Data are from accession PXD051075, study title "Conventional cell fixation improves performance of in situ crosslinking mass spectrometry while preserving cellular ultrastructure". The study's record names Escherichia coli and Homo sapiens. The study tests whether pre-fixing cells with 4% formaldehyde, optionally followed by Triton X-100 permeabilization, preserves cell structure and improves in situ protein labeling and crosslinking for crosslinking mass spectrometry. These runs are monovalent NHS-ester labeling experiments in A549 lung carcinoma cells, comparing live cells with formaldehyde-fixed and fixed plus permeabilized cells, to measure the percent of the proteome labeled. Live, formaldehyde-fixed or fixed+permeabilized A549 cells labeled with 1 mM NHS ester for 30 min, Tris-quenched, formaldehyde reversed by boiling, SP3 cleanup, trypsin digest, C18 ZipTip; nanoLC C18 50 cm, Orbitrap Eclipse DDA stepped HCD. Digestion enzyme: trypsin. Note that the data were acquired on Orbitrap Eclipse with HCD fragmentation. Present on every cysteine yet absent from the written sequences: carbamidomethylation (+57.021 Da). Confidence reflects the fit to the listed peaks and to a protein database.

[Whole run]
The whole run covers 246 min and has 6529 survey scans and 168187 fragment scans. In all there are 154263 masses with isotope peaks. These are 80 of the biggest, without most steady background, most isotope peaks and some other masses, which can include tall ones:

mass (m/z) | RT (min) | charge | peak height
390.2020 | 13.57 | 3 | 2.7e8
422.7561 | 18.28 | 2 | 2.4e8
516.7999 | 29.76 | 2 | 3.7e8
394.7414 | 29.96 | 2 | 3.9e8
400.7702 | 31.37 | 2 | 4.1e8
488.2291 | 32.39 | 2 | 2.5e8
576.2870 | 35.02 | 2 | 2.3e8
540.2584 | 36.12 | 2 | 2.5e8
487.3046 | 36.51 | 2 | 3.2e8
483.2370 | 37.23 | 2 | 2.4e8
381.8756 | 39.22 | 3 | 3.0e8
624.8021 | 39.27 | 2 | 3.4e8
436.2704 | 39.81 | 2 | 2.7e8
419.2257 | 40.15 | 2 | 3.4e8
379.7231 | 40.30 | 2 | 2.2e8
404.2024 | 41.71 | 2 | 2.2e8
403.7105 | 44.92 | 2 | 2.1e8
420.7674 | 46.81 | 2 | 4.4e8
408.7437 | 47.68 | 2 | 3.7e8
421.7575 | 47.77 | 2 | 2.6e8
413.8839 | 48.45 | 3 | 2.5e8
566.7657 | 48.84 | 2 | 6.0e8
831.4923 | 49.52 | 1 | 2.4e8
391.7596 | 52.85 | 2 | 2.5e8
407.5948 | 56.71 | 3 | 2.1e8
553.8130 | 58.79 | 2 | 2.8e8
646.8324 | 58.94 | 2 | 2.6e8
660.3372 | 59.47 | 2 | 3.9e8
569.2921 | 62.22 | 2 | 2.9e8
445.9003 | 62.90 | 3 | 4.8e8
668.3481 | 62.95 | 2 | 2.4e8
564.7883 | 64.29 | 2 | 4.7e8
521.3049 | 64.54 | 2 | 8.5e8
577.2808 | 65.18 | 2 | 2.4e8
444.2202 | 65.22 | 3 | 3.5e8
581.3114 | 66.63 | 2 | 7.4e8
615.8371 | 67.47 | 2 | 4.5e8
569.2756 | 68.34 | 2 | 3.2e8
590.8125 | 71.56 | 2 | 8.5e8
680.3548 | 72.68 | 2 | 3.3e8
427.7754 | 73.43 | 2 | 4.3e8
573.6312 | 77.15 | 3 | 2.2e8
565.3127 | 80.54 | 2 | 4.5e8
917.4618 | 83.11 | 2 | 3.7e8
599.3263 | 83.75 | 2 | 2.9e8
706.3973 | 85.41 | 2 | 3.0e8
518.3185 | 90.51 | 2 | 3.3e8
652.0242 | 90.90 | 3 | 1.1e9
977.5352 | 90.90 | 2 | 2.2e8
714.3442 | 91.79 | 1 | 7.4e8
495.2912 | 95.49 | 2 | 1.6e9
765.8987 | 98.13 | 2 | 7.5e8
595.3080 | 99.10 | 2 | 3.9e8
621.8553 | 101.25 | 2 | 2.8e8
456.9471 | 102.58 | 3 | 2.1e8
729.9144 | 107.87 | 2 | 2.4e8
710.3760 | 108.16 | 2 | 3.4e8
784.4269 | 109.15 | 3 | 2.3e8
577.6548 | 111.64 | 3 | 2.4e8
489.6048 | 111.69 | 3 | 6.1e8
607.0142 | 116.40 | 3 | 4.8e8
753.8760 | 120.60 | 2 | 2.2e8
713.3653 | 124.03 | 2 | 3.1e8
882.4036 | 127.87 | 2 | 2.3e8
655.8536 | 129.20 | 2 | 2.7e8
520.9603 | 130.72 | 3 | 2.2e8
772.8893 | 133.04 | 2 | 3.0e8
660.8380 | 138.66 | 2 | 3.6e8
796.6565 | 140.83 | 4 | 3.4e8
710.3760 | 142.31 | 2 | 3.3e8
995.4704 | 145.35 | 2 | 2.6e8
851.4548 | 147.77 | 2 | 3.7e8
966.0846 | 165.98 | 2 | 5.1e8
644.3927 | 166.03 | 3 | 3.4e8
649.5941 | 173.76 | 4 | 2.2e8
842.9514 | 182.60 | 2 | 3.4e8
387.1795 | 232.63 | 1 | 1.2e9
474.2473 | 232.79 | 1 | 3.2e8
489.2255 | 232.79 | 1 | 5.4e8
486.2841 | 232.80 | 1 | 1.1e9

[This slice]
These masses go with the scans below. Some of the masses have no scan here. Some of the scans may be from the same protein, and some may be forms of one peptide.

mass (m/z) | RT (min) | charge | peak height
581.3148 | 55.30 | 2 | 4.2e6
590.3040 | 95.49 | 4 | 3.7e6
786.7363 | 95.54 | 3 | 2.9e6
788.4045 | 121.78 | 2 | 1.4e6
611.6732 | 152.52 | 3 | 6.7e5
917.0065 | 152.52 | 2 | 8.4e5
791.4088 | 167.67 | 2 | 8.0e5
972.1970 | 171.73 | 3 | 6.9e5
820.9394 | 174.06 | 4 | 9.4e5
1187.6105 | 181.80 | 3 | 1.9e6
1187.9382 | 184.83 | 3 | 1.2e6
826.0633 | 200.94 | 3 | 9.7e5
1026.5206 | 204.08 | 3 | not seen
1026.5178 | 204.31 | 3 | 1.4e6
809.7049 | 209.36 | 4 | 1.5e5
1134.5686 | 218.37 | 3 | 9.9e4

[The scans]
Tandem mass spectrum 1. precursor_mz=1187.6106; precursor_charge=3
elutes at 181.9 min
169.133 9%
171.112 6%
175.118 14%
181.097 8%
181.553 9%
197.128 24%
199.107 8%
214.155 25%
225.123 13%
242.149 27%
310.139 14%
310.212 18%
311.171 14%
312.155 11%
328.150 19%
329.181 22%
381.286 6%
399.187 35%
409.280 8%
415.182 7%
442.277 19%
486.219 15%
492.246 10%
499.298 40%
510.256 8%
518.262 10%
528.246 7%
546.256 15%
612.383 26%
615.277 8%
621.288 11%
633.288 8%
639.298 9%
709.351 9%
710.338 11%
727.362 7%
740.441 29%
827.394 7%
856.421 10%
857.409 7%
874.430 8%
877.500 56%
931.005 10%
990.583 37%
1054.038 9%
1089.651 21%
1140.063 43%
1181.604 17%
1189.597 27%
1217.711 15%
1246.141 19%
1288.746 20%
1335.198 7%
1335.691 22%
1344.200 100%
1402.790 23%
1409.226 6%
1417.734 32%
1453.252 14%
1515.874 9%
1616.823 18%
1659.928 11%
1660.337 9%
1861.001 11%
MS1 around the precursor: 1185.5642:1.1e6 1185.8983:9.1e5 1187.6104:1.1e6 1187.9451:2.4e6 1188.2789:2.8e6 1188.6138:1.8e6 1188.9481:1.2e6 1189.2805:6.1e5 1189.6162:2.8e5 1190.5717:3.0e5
Assignments: 175.118: y(1), 442.277: y(4), 499.298: y(5), 612.383: y(6), 740.441: y(7), 877.500: y(8), 990.583: y(9), 1089.651: y(10), 1217.711: y(11), 1288.746: y(12), 1402.790: y(13), 1515.874: y(14), 1659.928: y(16), 1861.001: y(18), 931.005: y(18)^2, 1054.038: y(20)^2, 1140.063: y(22)^2, 1189.597: y(23)^2, 1246.141: y(24)^2, 1344.200: y(26)^2, 1417.734: y(27)^2, 1453.252: y(28)^2, 1616.823: y(31)^2, 1660.337: y(32)^2, 242.149: b(2), 329.181: b(3), 727.362: b(7), 874.430: b(8), 1335.198: y(26)-18^2, 1335.691: y(26)-17^2, 1409.226: y(27)-17^2, 225.123: b(2)-17, 311.171: b(3)-18, 312.155: b(3)-17, 510.256: b(5)-17, 639.298: b(6)-17, 709.351: b(7)-18, 710.338: b(7)-17, 856.421: b(8)-18, 857.409: b(8)-17, 214.155: a(2), 1181.604: parent-18^3, 169.133: internal PV-28, 171.112: internal LG, 181.097: internal PT-18, 197.128: internal PV, 199.107: internal PT, 310.139: internal PTE-18, 310.212: internal PVL, 328.150: internal PTE, 399.187: internal PTEA, 409.280: internal PVLV, 415.182: internal SPTE, 546.256: internal PTEAF
Leading candidate: QLSPTEAFPVLVGDMDNSGSLNAQVIHQLGPGLR (99%)

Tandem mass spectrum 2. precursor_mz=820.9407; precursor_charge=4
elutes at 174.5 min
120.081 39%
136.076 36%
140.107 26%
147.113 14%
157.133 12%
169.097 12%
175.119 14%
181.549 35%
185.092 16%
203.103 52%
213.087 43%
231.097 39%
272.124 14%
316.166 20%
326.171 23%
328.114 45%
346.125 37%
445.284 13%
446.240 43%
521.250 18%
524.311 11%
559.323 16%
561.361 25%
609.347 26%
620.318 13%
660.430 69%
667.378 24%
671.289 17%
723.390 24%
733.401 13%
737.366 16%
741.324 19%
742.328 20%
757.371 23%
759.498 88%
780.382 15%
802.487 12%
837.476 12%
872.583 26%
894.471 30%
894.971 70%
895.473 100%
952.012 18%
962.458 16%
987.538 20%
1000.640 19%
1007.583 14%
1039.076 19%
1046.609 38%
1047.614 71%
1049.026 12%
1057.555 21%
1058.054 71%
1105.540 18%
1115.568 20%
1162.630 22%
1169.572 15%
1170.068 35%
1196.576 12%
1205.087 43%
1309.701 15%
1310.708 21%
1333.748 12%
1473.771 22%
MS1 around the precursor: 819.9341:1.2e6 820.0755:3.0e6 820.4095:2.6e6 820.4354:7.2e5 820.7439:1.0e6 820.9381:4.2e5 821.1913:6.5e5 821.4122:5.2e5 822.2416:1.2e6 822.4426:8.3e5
Assignments: 147.113: y(1), 561.361: y(5), 660.430: y(6), 759.498: y(7), 872.583: y(8), 1000.640: y(10), 446.240: b(3), 559.323: b(4), 1105.540: b(18)^2, 737.366: b(18)^3, 1169.572: b(20)^2, 1205.087: b(21)^2, 1196.576: b(21)-17^2, 445.284: internal K[Propionyl]LF, 120.081: imm(F), 1170.068: b(20)^2 M+1
Leading candidate: FNK[Propionyl]LFLNEDDKPHNPMVNAGAIVVTSLIK (40%)

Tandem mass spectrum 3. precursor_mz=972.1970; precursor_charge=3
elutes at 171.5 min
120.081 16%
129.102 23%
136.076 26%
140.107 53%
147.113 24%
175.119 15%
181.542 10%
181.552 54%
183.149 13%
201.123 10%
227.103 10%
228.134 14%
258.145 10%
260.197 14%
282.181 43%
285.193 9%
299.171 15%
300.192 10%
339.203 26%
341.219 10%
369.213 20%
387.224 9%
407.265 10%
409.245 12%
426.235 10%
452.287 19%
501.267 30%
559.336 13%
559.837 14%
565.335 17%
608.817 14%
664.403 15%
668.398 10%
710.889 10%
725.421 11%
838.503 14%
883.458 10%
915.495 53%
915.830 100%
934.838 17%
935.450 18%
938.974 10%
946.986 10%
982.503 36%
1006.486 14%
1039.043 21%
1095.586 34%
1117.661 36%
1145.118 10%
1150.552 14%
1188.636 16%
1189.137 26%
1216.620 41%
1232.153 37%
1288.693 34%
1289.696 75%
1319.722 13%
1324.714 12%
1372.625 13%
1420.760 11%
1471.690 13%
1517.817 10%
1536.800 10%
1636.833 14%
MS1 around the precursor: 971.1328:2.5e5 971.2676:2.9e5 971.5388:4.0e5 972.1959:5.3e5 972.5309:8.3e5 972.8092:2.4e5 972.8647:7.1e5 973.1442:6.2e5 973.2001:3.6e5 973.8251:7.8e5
Assignments: 147.113: y(1), 260.197: y(2), 407.265: y(3), 565.335: y(5), 664.403: y(6), 1117.661: y(10), 559.336: y(10)^2, 1319.722: y(12), 1420.760: y(13), 710.889: y(13)^2, 1636.833: y(15), 946.986: y(17)^2, 982.503: y(18)^2, 1039.043: y(19)^2, 1095.586: y(20)^2, 1145.118: y(21)^2, 1188.636: y(22)^2, 1232.153: y(23)^2, 915.495: y(25)^3, 452.287: b(4), 725.421: b(7), 838.503: b(8), 129.102: y(1)-18, 258.145: internal VSA, 282.181: internal SVL-18, 300.192: internal SVL, 339.203: internal GPK[Propionyl], 369.213: internal PK[Propionyl]S, 387.224: internal SSVL, 426.235: internal GPK[Propionyl]S, 668.398: internal PK[Propionyl]SSVL, 120.081: imm(F), 559.837: y(10)^2 M+1, 915.830: y(25)^3 M+1, 1189.137: y(22)^2 M+1
Leading candidate: LGPK[Propionyl]SSVLIAQQTDTSDPEKVVSAFLK (90%)

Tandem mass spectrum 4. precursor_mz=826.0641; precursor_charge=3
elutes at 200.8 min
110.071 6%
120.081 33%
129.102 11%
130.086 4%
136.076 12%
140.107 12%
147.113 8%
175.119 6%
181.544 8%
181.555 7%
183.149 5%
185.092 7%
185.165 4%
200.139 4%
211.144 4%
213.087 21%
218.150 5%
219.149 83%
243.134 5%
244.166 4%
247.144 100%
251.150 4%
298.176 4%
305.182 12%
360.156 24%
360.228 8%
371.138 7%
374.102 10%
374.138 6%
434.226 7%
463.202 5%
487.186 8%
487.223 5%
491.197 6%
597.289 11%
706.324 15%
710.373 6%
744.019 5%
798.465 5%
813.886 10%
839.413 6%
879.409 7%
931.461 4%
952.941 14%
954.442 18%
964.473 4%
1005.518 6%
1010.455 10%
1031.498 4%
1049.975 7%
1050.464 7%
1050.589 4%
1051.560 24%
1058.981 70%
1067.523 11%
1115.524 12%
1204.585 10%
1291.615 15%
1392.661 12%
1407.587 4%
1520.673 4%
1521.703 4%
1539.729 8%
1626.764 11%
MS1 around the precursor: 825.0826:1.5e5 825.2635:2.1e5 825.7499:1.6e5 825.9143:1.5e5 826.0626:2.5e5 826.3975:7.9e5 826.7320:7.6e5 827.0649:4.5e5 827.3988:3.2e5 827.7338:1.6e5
Assignments: 147.113: y(1), 218.150: y(2), 305.182: y(3), 434.226: y(4), 597.289: y(5), 710.373: y(6), 839.413: y(7), 954.442: y(8), 1067.523: y(9), 1204.585: y(10), 1291.615: y(11), 1392.661: y(12), 1539.729: y(13), 1626.764: y(14), 813.886: y(14)^2, 879.409: y(15)^2, 952.941: y(16)^2, 1010.455: y(17)^2, 1058.981: y(18)^2, 706.324: y(18)^3, 1115.524: y(19)^2, 744.019: y(19)^3, 247.144: b(2), 360.228: b(3), 129.102: y(1)-18, 130.086: y(1)-17, 200.139: y(2)-18, 1049.975: y(18)-18^2, 1050.464: y(18)-17^2, 219.149: a(2), 183.149: internal IP-28, 185.092: internal PD-28, 211.144: internal IP, 213.087: internal PD, 243.134: internal EL, 251.150: internal HI, 360.156: internal PDF, 491.197: internal PDFM, 110.071: imm(H), 120.081: imm(F), 136.076: imm(Y)
Leading candidate: FVIPDFMSFTSHIDELYESAK (99%)

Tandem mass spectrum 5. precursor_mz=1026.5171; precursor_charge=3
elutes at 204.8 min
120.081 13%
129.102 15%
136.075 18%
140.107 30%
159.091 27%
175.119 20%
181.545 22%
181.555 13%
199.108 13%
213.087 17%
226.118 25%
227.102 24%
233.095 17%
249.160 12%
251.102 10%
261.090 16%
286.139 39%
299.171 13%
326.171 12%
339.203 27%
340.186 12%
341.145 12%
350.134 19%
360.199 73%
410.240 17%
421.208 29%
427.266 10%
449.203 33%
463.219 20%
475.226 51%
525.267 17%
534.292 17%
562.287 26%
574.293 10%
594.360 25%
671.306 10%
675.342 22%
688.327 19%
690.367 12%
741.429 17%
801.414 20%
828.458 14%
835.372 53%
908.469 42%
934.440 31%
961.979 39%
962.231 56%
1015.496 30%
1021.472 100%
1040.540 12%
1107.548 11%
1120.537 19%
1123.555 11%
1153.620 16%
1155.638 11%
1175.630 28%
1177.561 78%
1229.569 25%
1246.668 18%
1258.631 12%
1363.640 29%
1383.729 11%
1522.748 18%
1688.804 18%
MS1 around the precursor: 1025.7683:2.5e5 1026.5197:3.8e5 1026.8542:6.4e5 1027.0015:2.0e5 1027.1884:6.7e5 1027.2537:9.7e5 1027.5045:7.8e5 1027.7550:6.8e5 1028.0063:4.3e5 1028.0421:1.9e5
Assignments: 175.119: y(1), 360.199: y(3), 475.226: y(4), 574.293: y(5), 675.342: y(6), 835.372: y(7), 934.440: y(8), 1021.472: y(9), 1120.537: y(10), 1177.561: y(11), 1363.640: y(12), 1688.804: y(15), 1258.631: y(22)^2, 286.139: b(3), 449.203: b(4), 562.287: b(5), 1155.638: b(10), 801.414: b(14)^2, 421.208: a(4), 534.292: a(5), 213.087: internal PD, 226.118: internal PQ, 326.171: internal PDL, 339.203: internal IPQ, 350.134: internal ADY, 410.240: internal PQLA, 463.219: internal ADYI, 594.360: internal PQLAK[Propionyl], 741.429: internal PQLAK[Propionyl]F, 120.081: imm(F), 136.075: imm(Y), 159.091: imm(W)
Leading candidate: VADYIPQLAK[Propionyl]FSPDLWGVSVCTVDGQR (85%)

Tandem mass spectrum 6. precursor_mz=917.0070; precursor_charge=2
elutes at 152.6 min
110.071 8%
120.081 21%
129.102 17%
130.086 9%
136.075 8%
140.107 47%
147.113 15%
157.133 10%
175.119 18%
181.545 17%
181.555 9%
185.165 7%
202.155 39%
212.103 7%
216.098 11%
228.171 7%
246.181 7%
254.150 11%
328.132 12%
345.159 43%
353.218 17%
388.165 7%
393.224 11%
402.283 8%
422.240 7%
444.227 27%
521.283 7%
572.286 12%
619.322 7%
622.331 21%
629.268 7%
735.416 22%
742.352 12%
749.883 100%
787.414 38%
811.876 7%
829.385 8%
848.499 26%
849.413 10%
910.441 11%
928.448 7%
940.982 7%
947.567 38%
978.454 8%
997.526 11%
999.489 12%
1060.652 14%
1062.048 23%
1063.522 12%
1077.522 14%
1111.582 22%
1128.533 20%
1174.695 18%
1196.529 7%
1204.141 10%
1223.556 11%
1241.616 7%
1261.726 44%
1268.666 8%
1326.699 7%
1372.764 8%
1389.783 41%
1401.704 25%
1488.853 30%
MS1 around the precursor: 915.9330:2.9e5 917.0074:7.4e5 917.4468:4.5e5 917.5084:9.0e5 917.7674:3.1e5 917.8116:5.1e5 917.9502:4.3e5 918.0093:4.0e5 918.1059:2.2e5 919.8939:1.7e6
Assignments: 175.119: y(1), 393.224: y(3), 521.283: y(4), 622.331: y(5), 735.416: y(6), 848.499: y(7), 947.567: y(8), 1060.652: y(9), 1174.695: y(10), 1261.726: y(11), 1389.783: y(12), 1488.853: y(13), 345.159: b(2), 444.227: b(3), 572.286: b(4), 1372.764: y(12)-17, 328.132: b(2)-17, 157.133: a(1), 388.165: internal CVQ, 120.081: imm(F)
Leading candidate: K[Propionyl]CVQSNIVLLTQAFR (90%)

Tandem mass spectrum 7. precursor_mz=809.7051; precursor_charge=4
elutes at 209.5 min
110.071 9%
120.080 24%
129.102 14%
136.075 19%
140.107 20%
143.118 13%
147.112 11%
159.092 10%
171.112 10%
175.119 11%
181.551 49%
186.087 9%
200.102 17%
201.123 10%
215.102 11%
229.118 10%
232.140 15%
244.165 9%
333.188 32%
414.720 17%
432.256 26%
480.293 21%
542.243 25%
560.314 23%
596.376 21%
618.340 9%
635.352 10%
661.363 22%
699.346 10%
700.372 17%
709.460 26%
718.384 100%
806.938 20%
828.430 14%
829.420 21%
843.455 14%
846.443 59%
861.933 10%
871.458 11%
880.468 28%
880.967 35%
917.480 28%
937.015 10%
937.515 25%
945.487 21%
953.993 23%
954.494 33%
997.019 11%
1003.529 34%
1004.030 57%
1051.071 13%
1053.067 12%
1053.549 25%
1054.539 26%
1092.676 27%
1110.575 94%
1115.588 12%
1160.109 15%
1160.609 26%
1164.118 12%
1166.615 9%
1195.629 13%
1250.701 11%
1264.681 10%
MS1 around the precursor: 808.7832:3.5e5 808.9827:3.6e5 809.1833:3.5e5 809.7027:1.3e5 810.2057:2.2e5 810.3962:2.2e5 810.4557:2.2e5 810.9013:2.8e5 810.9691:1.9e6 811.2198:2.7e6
Assignments: 147.112: y(1), 480.293: y(4), 618.340: y(11)^2, 806.938: y(14)^2, 880.468: y(15)^2, 937.015: y(16)^2, 1051.071: y(18)^2, 1115.588: y(19)^2, 937.515: y(25)^3, 596.376: b(5), 709.460: b(6), 1250.701: b(11), 129.102: y(1)-18, 232.140: y(4)-17^2, 542.243: internal PSLED, 110.071: imm(H), 120.080: imm(F), 136.075: imm(Y), 880.967: y(15)^2 M+1
Leading candidate: IK[Propionyl]QGLLPSLEDLLFYTIAEGQEKIPVHK (35%)

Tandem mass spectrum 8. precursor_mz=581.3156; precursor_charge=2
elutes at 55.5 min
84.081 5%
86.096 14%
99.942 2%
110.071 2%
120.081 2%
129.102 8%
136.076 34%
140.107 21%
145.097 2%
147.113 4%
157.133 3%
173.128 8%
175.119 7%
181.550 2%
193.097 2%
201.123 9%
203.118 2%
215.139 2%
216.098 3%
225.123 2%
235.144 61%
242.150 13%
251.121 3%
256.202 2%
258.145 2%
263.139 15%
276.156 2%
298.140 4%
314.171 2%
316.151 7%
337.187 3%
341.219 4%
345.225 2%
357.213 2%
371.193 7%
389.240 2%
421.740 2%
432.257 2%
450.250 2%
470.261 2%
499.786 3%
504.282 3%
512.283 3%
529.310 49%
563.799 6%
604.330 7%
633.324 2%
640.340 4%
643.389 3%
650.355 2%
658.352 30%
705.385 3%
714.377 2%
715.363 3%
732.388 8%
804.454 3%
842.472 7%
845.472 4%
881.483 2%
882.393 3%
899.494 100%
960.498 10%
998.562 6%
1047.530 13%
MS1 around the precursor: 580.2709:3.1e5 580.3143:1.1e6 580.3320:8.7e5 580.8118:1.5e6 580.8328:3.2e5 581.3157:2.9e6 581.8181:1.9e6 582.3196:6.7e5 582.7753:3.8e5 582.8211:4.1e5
Assignments: 175.119: y(1), 345.225: y(3), 432.257: y(4), 529.310: y(5), 658.352: y(6), 842.472: y(7), 421.740: y(7)^2, 899.494: y(8), 450.250: y(8)^2, 998.562: y(9), 499.786: y(9)^2, 263.139: b(2), 504.282: b(4), 633.324: b(5), 512.283: y(5)-17, 640.340: y(6)-18, 881.483: y(8)-18, 235.144: a(2), 242.150: internal GK[Propionyl], 258.145: internal SGL, 314.171: internal K[Propionyl]E, 341.219: internal VGK[Propionyl], 371.193: internal GK[Propionyl]E, 470.261: internal VGK[Propionyl]E, 86.096: imm(L/I), 136.076: imm(Y)
Leading candidate: YVGK[Propionyl]EPSGLR (90%)

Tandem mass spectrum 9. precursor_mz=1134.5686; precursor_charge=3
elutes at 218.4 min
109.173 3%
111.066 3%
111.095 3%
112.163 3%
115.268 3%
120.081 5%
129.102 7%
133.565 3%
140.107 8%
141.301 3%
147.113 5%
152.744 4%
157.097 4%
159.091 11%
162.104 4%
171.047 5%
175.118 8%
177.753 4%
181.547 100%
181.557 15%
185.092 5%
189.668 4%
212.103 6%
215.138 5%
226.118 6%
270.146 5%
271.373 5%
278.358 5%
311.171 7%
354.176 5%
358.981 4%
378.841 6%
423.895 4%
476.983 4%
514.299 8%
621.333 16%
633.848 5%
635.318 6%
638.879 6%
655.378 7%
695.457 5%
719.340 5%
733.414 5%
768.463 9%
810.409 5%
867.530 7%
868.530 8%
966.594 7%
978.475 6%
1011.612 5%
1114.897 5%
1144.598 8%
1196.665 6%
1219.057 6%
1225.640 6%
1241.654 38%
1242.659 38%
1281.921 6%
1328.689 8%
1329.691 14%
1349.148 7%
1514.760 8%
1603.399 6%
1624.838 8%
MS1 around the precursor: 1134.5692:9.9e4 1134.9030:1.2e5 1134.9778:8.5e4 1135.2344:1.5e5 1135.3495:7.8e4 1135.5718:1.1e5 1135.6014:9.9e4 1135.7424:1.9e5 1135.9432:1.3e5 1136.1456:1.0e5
Assignments: 1144.598: y(10), 1241.654: y(11), 621.333: y(11)^2, 1328.689: y(12), 1514.760: y(13), 655.378: b(8), 768.463: b(9), 867.530: b(10), 966.594: b(11), 226.118: b(3)-18, 354.176: b(5)-18, 311.171: internal VPN, 159.091: imm(W), 868.530: b(10) M+1, 1242.659: y(11) M+1, 1329.691: y(12) M+1
Leading candidate: SGVAGGILLVVPNVMGMMCWSPPLDKMGNSVK[Propionyl] at M+1 (20%); SGVAGGILLVVPNVMGMMCWSPPLDK[Propionyl]MGNSVK at M+1 (15%)
The doubt is over which residue is modified.

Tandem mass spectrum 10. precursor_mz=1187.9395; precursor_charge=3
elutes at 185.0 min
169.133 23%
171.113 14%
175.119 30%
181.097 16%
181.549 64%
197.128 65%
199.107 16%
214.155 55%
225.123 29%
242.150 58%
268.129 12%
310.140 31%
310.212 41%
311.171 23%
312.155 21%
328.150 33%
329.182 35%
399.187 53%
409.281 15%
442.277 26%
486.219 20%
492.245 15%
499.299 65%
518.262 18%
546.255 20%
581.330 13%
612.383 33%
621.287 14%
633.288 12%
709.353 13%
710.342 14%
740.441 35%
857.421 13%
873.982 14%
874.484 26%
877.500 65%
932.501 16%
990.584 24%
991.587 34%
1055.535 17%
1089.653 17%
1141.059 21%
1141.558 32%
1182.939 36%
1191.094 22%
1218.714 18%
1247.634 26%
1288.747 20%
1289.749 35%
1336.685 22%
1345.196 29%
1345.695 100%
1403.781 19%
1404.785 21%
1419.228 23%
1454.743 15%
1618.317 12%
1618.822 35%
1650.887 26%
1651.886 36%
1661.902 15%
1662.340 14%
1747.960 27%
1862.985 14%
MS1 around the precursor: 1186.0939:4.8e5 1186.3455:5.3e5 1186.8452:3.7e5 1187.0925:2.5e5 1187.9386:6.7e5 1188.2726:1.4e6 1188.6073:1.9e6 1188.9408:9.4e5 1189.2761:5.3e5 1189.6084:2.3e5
Relative to scan 1, this peptide measures about 0.99 Da heavier. Recurring here: that scan's y(4), y(5), y(6), y(7), y(8), y(9), y(10) and y(12). Shifted by that mass: scan 1's y(13) to 1403.781.
Assignments: 175.119: y(1), 442.277: y(4), 499.299: y(5), 612.383: y(6), 740.441: y(7), 877.500: y(8), 990.584: y(9), 1089.653: y(10), 1288.747: y(12), 1403.781: y(13), 1747.960: y(17), 874.484: y(17)^2, 242.150: b(2), 329.182: b(3), 1454.743: b(14), 225.123: b(2)-17, 311.171: b(3)-18, 312.155: b(3)-17, 709.353: b(7)-18, 710.342: b(7)-17, 214.155: a(2), 310.140: internal PTE-18, 310.212: internal PVL, 328.150: internal PTE, 399.187: internal PTEA, 409.281: internal PVLV, 546.255: internal PTEAF, 581.330: internal PVLVGD, 1404.785: y(13) M+1
Leading candidate: QLSPTEAFPVLVGDMDNSGSLN[Deamidated]AQVIHQLGPGLR (75%); QLSPTEAFPVLVGDMDNSGSLNAQ[Deamidated]VIHQLGPGLR (10%)
The doubt is over which residue is modified.

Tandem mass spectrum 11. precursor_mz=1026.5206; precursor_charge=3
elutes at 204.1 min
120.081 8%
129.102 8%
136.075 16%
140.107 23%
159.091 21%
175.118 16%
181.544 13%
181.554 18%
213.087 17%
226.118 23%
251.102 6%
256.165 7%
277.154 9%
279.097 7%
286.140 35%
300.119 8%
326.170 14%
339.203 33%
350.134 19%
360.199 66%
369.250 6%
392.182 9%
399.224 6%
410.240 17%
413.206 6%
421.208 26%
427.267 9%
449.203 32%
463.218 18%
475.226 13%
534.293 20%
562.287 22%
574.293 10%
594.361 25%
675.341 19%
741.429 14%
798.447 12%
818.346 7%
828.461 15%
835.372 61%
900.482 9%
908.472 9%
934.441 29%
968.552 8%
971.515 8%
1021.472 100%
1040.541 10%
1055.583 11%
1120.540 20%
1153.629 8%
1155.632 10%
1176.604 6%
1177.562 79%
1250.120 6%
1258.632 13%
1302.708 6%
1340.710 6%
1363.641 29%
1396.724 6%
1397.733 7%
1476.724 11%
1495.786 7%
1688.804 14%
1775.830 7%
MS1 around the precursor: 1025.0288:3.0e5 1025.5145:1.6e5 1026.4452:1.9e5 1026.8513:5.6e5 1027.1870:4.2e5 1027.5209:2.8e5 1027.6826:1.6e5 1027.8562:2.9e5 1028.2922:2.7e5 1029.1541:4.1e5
Same precursor as scan 5. The peaks in common include that scan's y(7), y(8), y(9), y(10), y(11), y(12), y(15) and y(22)^2.
Assignments: 175.118: y(1), 360.199: y(3), 475.226: y(4), 574.293: y(5), 675.341: y(6), 835.372: y(7), 934.441: y(8), 1021.472: y(9), 1120.540: y(10), 1177.562: y(11), 1363.641: y(12), 1476.724: y(13), 1688.804: y(15), 1775.830: y(16), 1258.632: y(22)^2, 286.140: b(3), 449.203: b(4), 562.287: b(5), 900.482: b(8), 971.515: b(9), 1155.632: b(10), 1302.708: b(11), 818.346: y(7)-17, 1250.120: y(22)-17^2, 421.208: a(4), 534.293: a(5), 213.087: internal PD, 226.118: internal PQ, 251.102: internal DY-28, 256.165: internal AK[Propionyl], 277.154: internal YI, 279.097: internal DY, 300.119: internal SPD, 326.170: internal PDL, 339.203: internal IPQ, 350.134: internal ADY, 369.250: internal LAK[Propionyl], 392.182: internal DYI, 410.240: internal PQLA, 413.206: internal SPDL, 463.218: internal ADYI, 594.361: internal PQLAK[Propionyl], 741.429: internal PQLAK[Propionyl]F, 120.081: imm(F), 136.075: imm(Y), 159.091: imm(W)
Leading candidate: VADYIPQLAK[Propionyl]FSPDLWGVSVCTVDGQR (90%)

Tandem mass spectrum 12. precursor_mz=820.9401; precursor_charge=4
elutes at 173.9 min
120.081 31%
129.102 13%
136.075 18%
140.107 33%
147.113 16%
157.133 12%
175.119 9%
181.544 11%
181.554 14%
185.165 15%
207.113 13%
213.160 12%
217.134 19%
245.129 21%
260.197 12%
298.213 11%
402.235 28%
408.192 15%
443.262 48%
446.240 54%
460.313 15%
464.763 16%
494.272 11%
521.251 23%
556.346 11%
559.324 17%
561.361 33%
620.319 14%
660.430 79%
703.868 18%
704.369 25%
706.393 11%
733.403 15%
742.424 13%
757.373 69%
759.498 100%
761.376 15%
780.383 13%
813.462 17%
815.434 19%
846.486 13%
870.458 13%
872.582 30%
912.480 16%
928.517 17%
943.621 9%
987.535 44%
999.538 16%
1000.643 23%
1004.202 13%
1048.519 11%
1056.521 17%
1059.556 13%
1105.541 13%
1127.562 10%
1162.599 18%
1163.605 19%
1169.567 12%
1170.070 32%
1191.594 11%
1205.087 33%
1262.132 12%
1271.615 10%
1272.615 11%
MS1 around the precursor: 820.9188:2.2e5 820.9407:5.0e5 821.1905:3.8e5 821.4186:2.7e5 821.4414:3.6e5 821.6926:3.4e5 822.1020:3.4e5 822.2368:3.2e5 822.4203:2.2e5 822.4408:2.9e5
Assignments: 147.113: y(1), 260.197: y(2), 460.313: y(4), 561.361: y(5), 660.430: y(6), 759.498: y(7), 872.582: y(8), 943.621: y(9), 1000.643: y(10), 446.240: b(3), 559.324: b(4), 706.393: b(5), 1048.519: b(17)^2, 1105.541: b(18)^2, 1169.567: b(20)^2, 1205.087: b(21)^2, 129.102: y(1)-18, 120.081: imm(F), 1170.070: b(20)^2 M+1
Leading candidate: FNK[Propionyl]LFLNEDDKPHNPMVNAGAIVVTSLIK (90%)

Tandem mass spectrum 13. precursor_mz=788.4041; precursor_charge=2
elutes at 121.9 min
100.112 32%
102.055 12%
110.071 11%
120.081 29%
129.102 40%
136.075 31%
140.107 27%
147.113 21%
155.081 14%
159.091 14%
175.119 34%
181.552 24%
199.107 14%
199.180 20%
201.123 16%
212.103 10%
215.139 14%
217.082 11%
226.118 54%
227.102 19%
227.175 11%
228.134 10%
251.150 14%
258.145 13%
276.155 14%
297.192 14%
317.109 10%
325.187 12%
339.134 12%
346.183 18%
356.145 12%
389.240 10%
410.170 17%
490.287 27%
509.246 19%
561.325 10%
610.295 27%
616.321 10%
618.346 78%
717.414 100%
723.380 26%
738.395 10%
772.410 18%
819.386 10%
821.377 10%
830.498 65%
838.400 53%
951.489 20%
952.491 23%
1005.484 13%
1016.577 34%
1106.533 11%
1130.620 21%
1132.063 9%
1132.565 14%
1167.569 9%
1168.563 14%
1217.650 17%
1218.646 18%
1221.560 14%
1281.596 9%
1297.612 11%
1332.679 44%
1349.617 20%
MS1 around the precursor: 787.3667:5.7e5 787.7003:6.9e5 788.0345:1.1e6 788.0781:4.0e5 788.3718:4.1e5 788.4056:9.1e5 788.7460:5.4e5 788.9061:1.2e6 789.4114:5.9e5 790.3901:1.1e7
Assignments: 147.113: y(1), 276.155: y(2), 389.240: y(3), 490.287: y(4), 561.325: y(5), 618.346: y(6), 717.414: y(7), 830.498: y(8), 1016.577: y(9), 1130.620: y(10), 1217.650: y(11), 1332.679: y(12), 129.102: y(1)-18, 258.145: y(2)-18, 226.118: b(3)-18, 228.134: internal VGA, 317.109: internal DSN, 102.055: imm(E), 159.091: imm(W), 1218.646: y(11) M+1
Leading candidate: GSVDSNWIVGATLEK (99%)
Likely also present: KPGM[Oxidation]FFNPEESELDLTYGNR [z=3] - 175.119: y(1), 346.183: y(3), 509.246: y(4), 610.295: y(5), 723.380: y(6), 838.400: y(7), 951.489: y(8), 1167.569: y(10)

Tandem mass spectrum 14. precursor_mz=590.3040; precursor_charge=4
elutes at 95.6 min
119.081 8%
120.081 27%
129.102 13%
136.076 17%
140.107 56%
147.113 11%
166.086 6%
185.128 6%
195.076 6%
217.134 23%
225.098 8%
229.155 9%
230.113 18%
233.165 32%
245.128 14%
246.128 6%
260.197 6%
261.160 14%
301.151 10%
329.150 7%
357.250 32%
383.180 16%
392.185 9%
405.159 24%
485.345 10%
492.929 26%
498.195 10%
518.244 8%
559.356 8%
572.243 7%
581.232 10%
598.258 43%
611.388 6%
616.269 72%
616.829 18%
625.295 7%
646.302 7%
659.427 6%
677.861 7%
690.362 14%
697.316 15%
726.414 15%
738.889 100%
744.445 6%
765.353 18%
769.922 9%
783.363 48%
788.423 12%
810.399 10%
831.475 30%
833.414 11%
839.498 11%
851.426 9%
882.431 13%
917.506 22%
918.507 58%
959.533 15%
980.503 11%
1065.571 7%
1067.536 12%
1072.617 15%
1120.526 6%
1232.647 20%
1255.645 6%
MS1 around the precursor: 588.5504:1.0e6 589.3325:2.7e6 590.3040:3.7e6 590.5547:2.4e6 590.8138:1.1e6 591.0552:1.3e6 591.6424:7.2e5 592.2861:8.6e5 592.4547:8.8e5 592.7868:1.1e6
Assignments: 147.113: y(1), 260.197: y(2), 357.250: y(3), 485.345: y(4), 744.445: y(6), 831.475: y(7), 959.533: y(8), 1072.617: y(9), 1232.647: y(10), 616.829: y(10)^2, 690.362: y(11)^2, 738.889: y(12)^2, 492.929: y(12)^3, 788.423: y(13)^2, 225.098: b(2), 498.195: b(5), 783.363: b(7), 392.185: b(7)^2, 882.431: b(8), 625.295: b(16)^3, 129.102: y(1)-18, 581.232: b(6)-18, 765.353: b(7)-18, 383.180: b(7)-18^2, 217.134: internal PF-28, 245.128: internal PF, 405.159: internal PFC, 518.244: internal PFCL, 646.302: internal PFCLQ, 120.081: imm(F)
Leading candidate: HSTGDTK[Propionyl]VPFCLQSCVKPLK (90%)

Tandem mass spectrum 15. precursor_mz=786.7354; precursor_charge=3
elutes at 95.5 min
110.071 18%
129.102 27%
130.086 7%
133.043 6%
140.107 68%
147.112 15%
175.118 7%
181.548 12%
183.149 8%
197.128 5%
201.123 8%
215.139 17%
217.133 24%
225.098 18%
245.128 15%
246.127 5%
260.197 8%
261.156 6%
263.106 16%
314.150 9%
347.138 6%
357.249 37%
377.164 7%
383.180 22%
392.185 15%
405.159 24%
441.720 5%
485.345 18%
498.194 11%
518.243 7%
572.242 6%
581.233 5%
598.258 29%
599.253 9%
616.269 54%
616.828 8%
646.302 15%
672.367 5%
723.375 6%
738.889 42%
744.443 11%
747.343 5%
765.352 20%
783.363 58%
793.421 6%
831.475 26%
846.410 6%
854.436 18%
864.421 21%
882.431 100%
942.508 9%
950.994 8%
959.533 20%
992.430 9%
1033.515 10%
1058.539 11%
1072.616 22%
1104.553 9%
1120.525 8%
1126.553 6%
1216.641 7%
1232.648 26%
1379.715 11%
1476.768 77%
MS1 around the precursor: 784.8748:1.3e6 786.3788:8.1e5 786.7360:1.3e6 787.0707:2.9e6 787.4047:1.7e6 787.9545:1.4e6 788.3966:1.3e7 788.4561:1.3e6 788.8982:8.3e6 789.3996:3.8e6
The same neutral mass as scan 14, at another charge and at about the same time. Shared peaks include that scan's y(4), y(6), y(7), y(8), y(9), y(10), y(10)^2 and y(12)^2.
Assignments: 147.112: y(1), 260.197: y(2), 357.249: y(3), 485.345: y(4), 744.443: y(6), 831.475: y(7), 959.533: y(8), 1072.616: y(9), 1232.648: y(10), 616.828: y(10)^2, 1379.715: y(11), 1476.768: y(12), 738.889: y(12)^2, 225.098: b(2), 498.194: b(5), 783.363: b(7), 392.185: b(7)^2, 882.431: b(8), 441.720: b(8)^2, 1126.553: b(10), 129.102: y(1)-18, 130.086: y(1)-17, 942.508: y(8)-17, 581.233: b(6)-18, 765.352: b(7)-18, 383.180: b(7)-18^2, 864.421: b(8)-18, 854.436: a(8), 197.128: internal VP, 217.133: internal PF-28, 245.128: internal PF, 347.138: internal SCV, 405.159: internal PFC, 518.243: internal PFCL, 646.302: internal PFCLQ, 110.071: imm(H), 133.043: imm(C(cam))
Leading candidate: HSTGDTK[Propionyl]VPFCLQSCVKPLK (90%)

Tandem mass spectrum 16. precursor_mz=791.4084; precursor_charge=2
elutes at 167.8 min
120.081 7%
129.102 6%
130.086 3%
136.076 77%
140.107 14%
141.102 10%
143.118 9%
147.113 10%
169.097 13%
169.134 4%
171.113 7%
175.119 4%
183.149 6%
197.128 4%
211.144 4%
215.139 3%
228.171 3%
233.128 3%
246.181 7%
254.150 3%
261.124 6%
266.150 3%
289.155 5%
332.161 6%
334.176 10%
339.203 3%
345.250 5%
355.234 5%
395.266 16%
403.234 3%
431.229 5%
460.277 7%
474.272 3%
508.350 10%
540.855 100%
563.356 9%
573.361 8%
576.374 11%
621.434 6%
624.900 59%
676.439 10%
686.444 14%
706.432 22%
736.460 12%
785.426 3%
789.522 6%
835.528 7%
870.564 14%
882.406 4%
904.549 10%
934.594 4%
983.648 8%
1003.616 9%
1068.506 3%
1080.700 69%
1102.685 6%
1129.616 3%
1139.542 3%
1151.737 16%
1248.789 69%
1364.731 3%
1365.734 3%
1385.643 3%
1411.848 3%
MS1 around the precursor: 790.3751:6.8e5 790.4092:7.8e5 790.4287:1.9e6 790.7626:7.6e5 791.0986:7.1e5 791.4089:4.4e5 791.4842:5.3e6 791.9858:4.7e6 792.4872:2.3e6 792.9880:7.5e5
Assignments: 460.277: y(5), 171.113: y(2)-18, 120.081: imm(F)
Leading candidate: K[Propionyl]NK[Propionyl]FQCGFGLTIG (40%)

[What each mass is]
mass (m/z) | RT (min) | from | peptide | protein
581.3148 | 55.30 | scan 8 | YVGK[Propionyl]EPSGLR | GLS
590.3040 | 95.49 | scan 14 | HSTGDTK[Propionyl]VPFCLQSCVKPLK | GLS
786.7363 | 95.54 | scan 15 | HSTGDTK[Propionyl]VPFCLQSCVKPLK | GLS
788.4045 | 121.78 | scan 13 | GSVDSNWIVGATLEK | TOMM40
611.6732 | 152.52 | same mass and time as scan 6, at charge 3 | K[Propionyl]CVQSNIVLLTQAFR | GLS
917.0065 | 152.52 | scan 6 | K[Propionyl]CVQSNIVLLTQAFR | GLS
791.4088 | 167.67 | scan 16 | K[Propionyl]NK[Propionyl]FQCGFGLTIG (only a guess) | TOMM40, if the peptide is right
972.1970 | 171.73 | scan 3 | LGPK[Propionyl]SSVLIAQQTDTSDPEKVVSAFLK | RANGAP1
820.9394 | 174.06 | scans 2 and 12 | FNK[Propionyl]LFLNEDDKPHNPMVNAGAIVVTSLIK | GLS
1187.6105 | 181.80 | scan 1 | QLSPTEAFPVLVGDMDNSGSLNAQVIHQLGPGLR | TOMM40
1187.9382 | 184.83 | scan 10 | QLSPTEAFPVLVGDMDNSGSLN[Deamidated]AQVIHQLGPGLR (site uncertain) | TOMM40
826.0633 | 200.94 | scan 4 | FVIPDFMSFTSHIDELYESAK | GLS
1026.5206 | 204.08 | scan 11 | VADYIPQLAK[Propionyl]FSPDLWGVSVCTVDGQR | GLS
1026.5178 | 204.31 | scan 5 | VADYIPQLAK[Propionyl]FSPDLWGVSVCTVDGQR | GLS
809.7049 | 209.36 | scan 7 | IK[Propionyl]QGLLPSLEDLLFYTIAEGQEKIPVHK (only a guess) | GLS, if the peptide is right
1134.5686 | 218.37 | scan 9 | SGVAGGILLVVPNVMGMMCWSPPLDKMGNSVK[Propionyl] at M+1 (only a guess) | GLS, if the peptide is right

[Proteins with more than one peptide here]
- Scans 1, 10 and 13: 2 peptides of Mitochondrial import receptor subunit TOM40 homolog (TOMM40, O96008). These scans cover residues 140-173 and 316-330 of its 361 residues. Scan 16 may belong here too.
- Scans 4, 5, 6, 8, 11, 12, 14 and 15: 6 peptides of Glutaminase kidney isoform, mitochondrial (GLS, O94925). These scans cover residues 202-216, 219-239, 246-292 and 308-346 of its 669 residues. Scans 2, 7 and 9 may belong here too.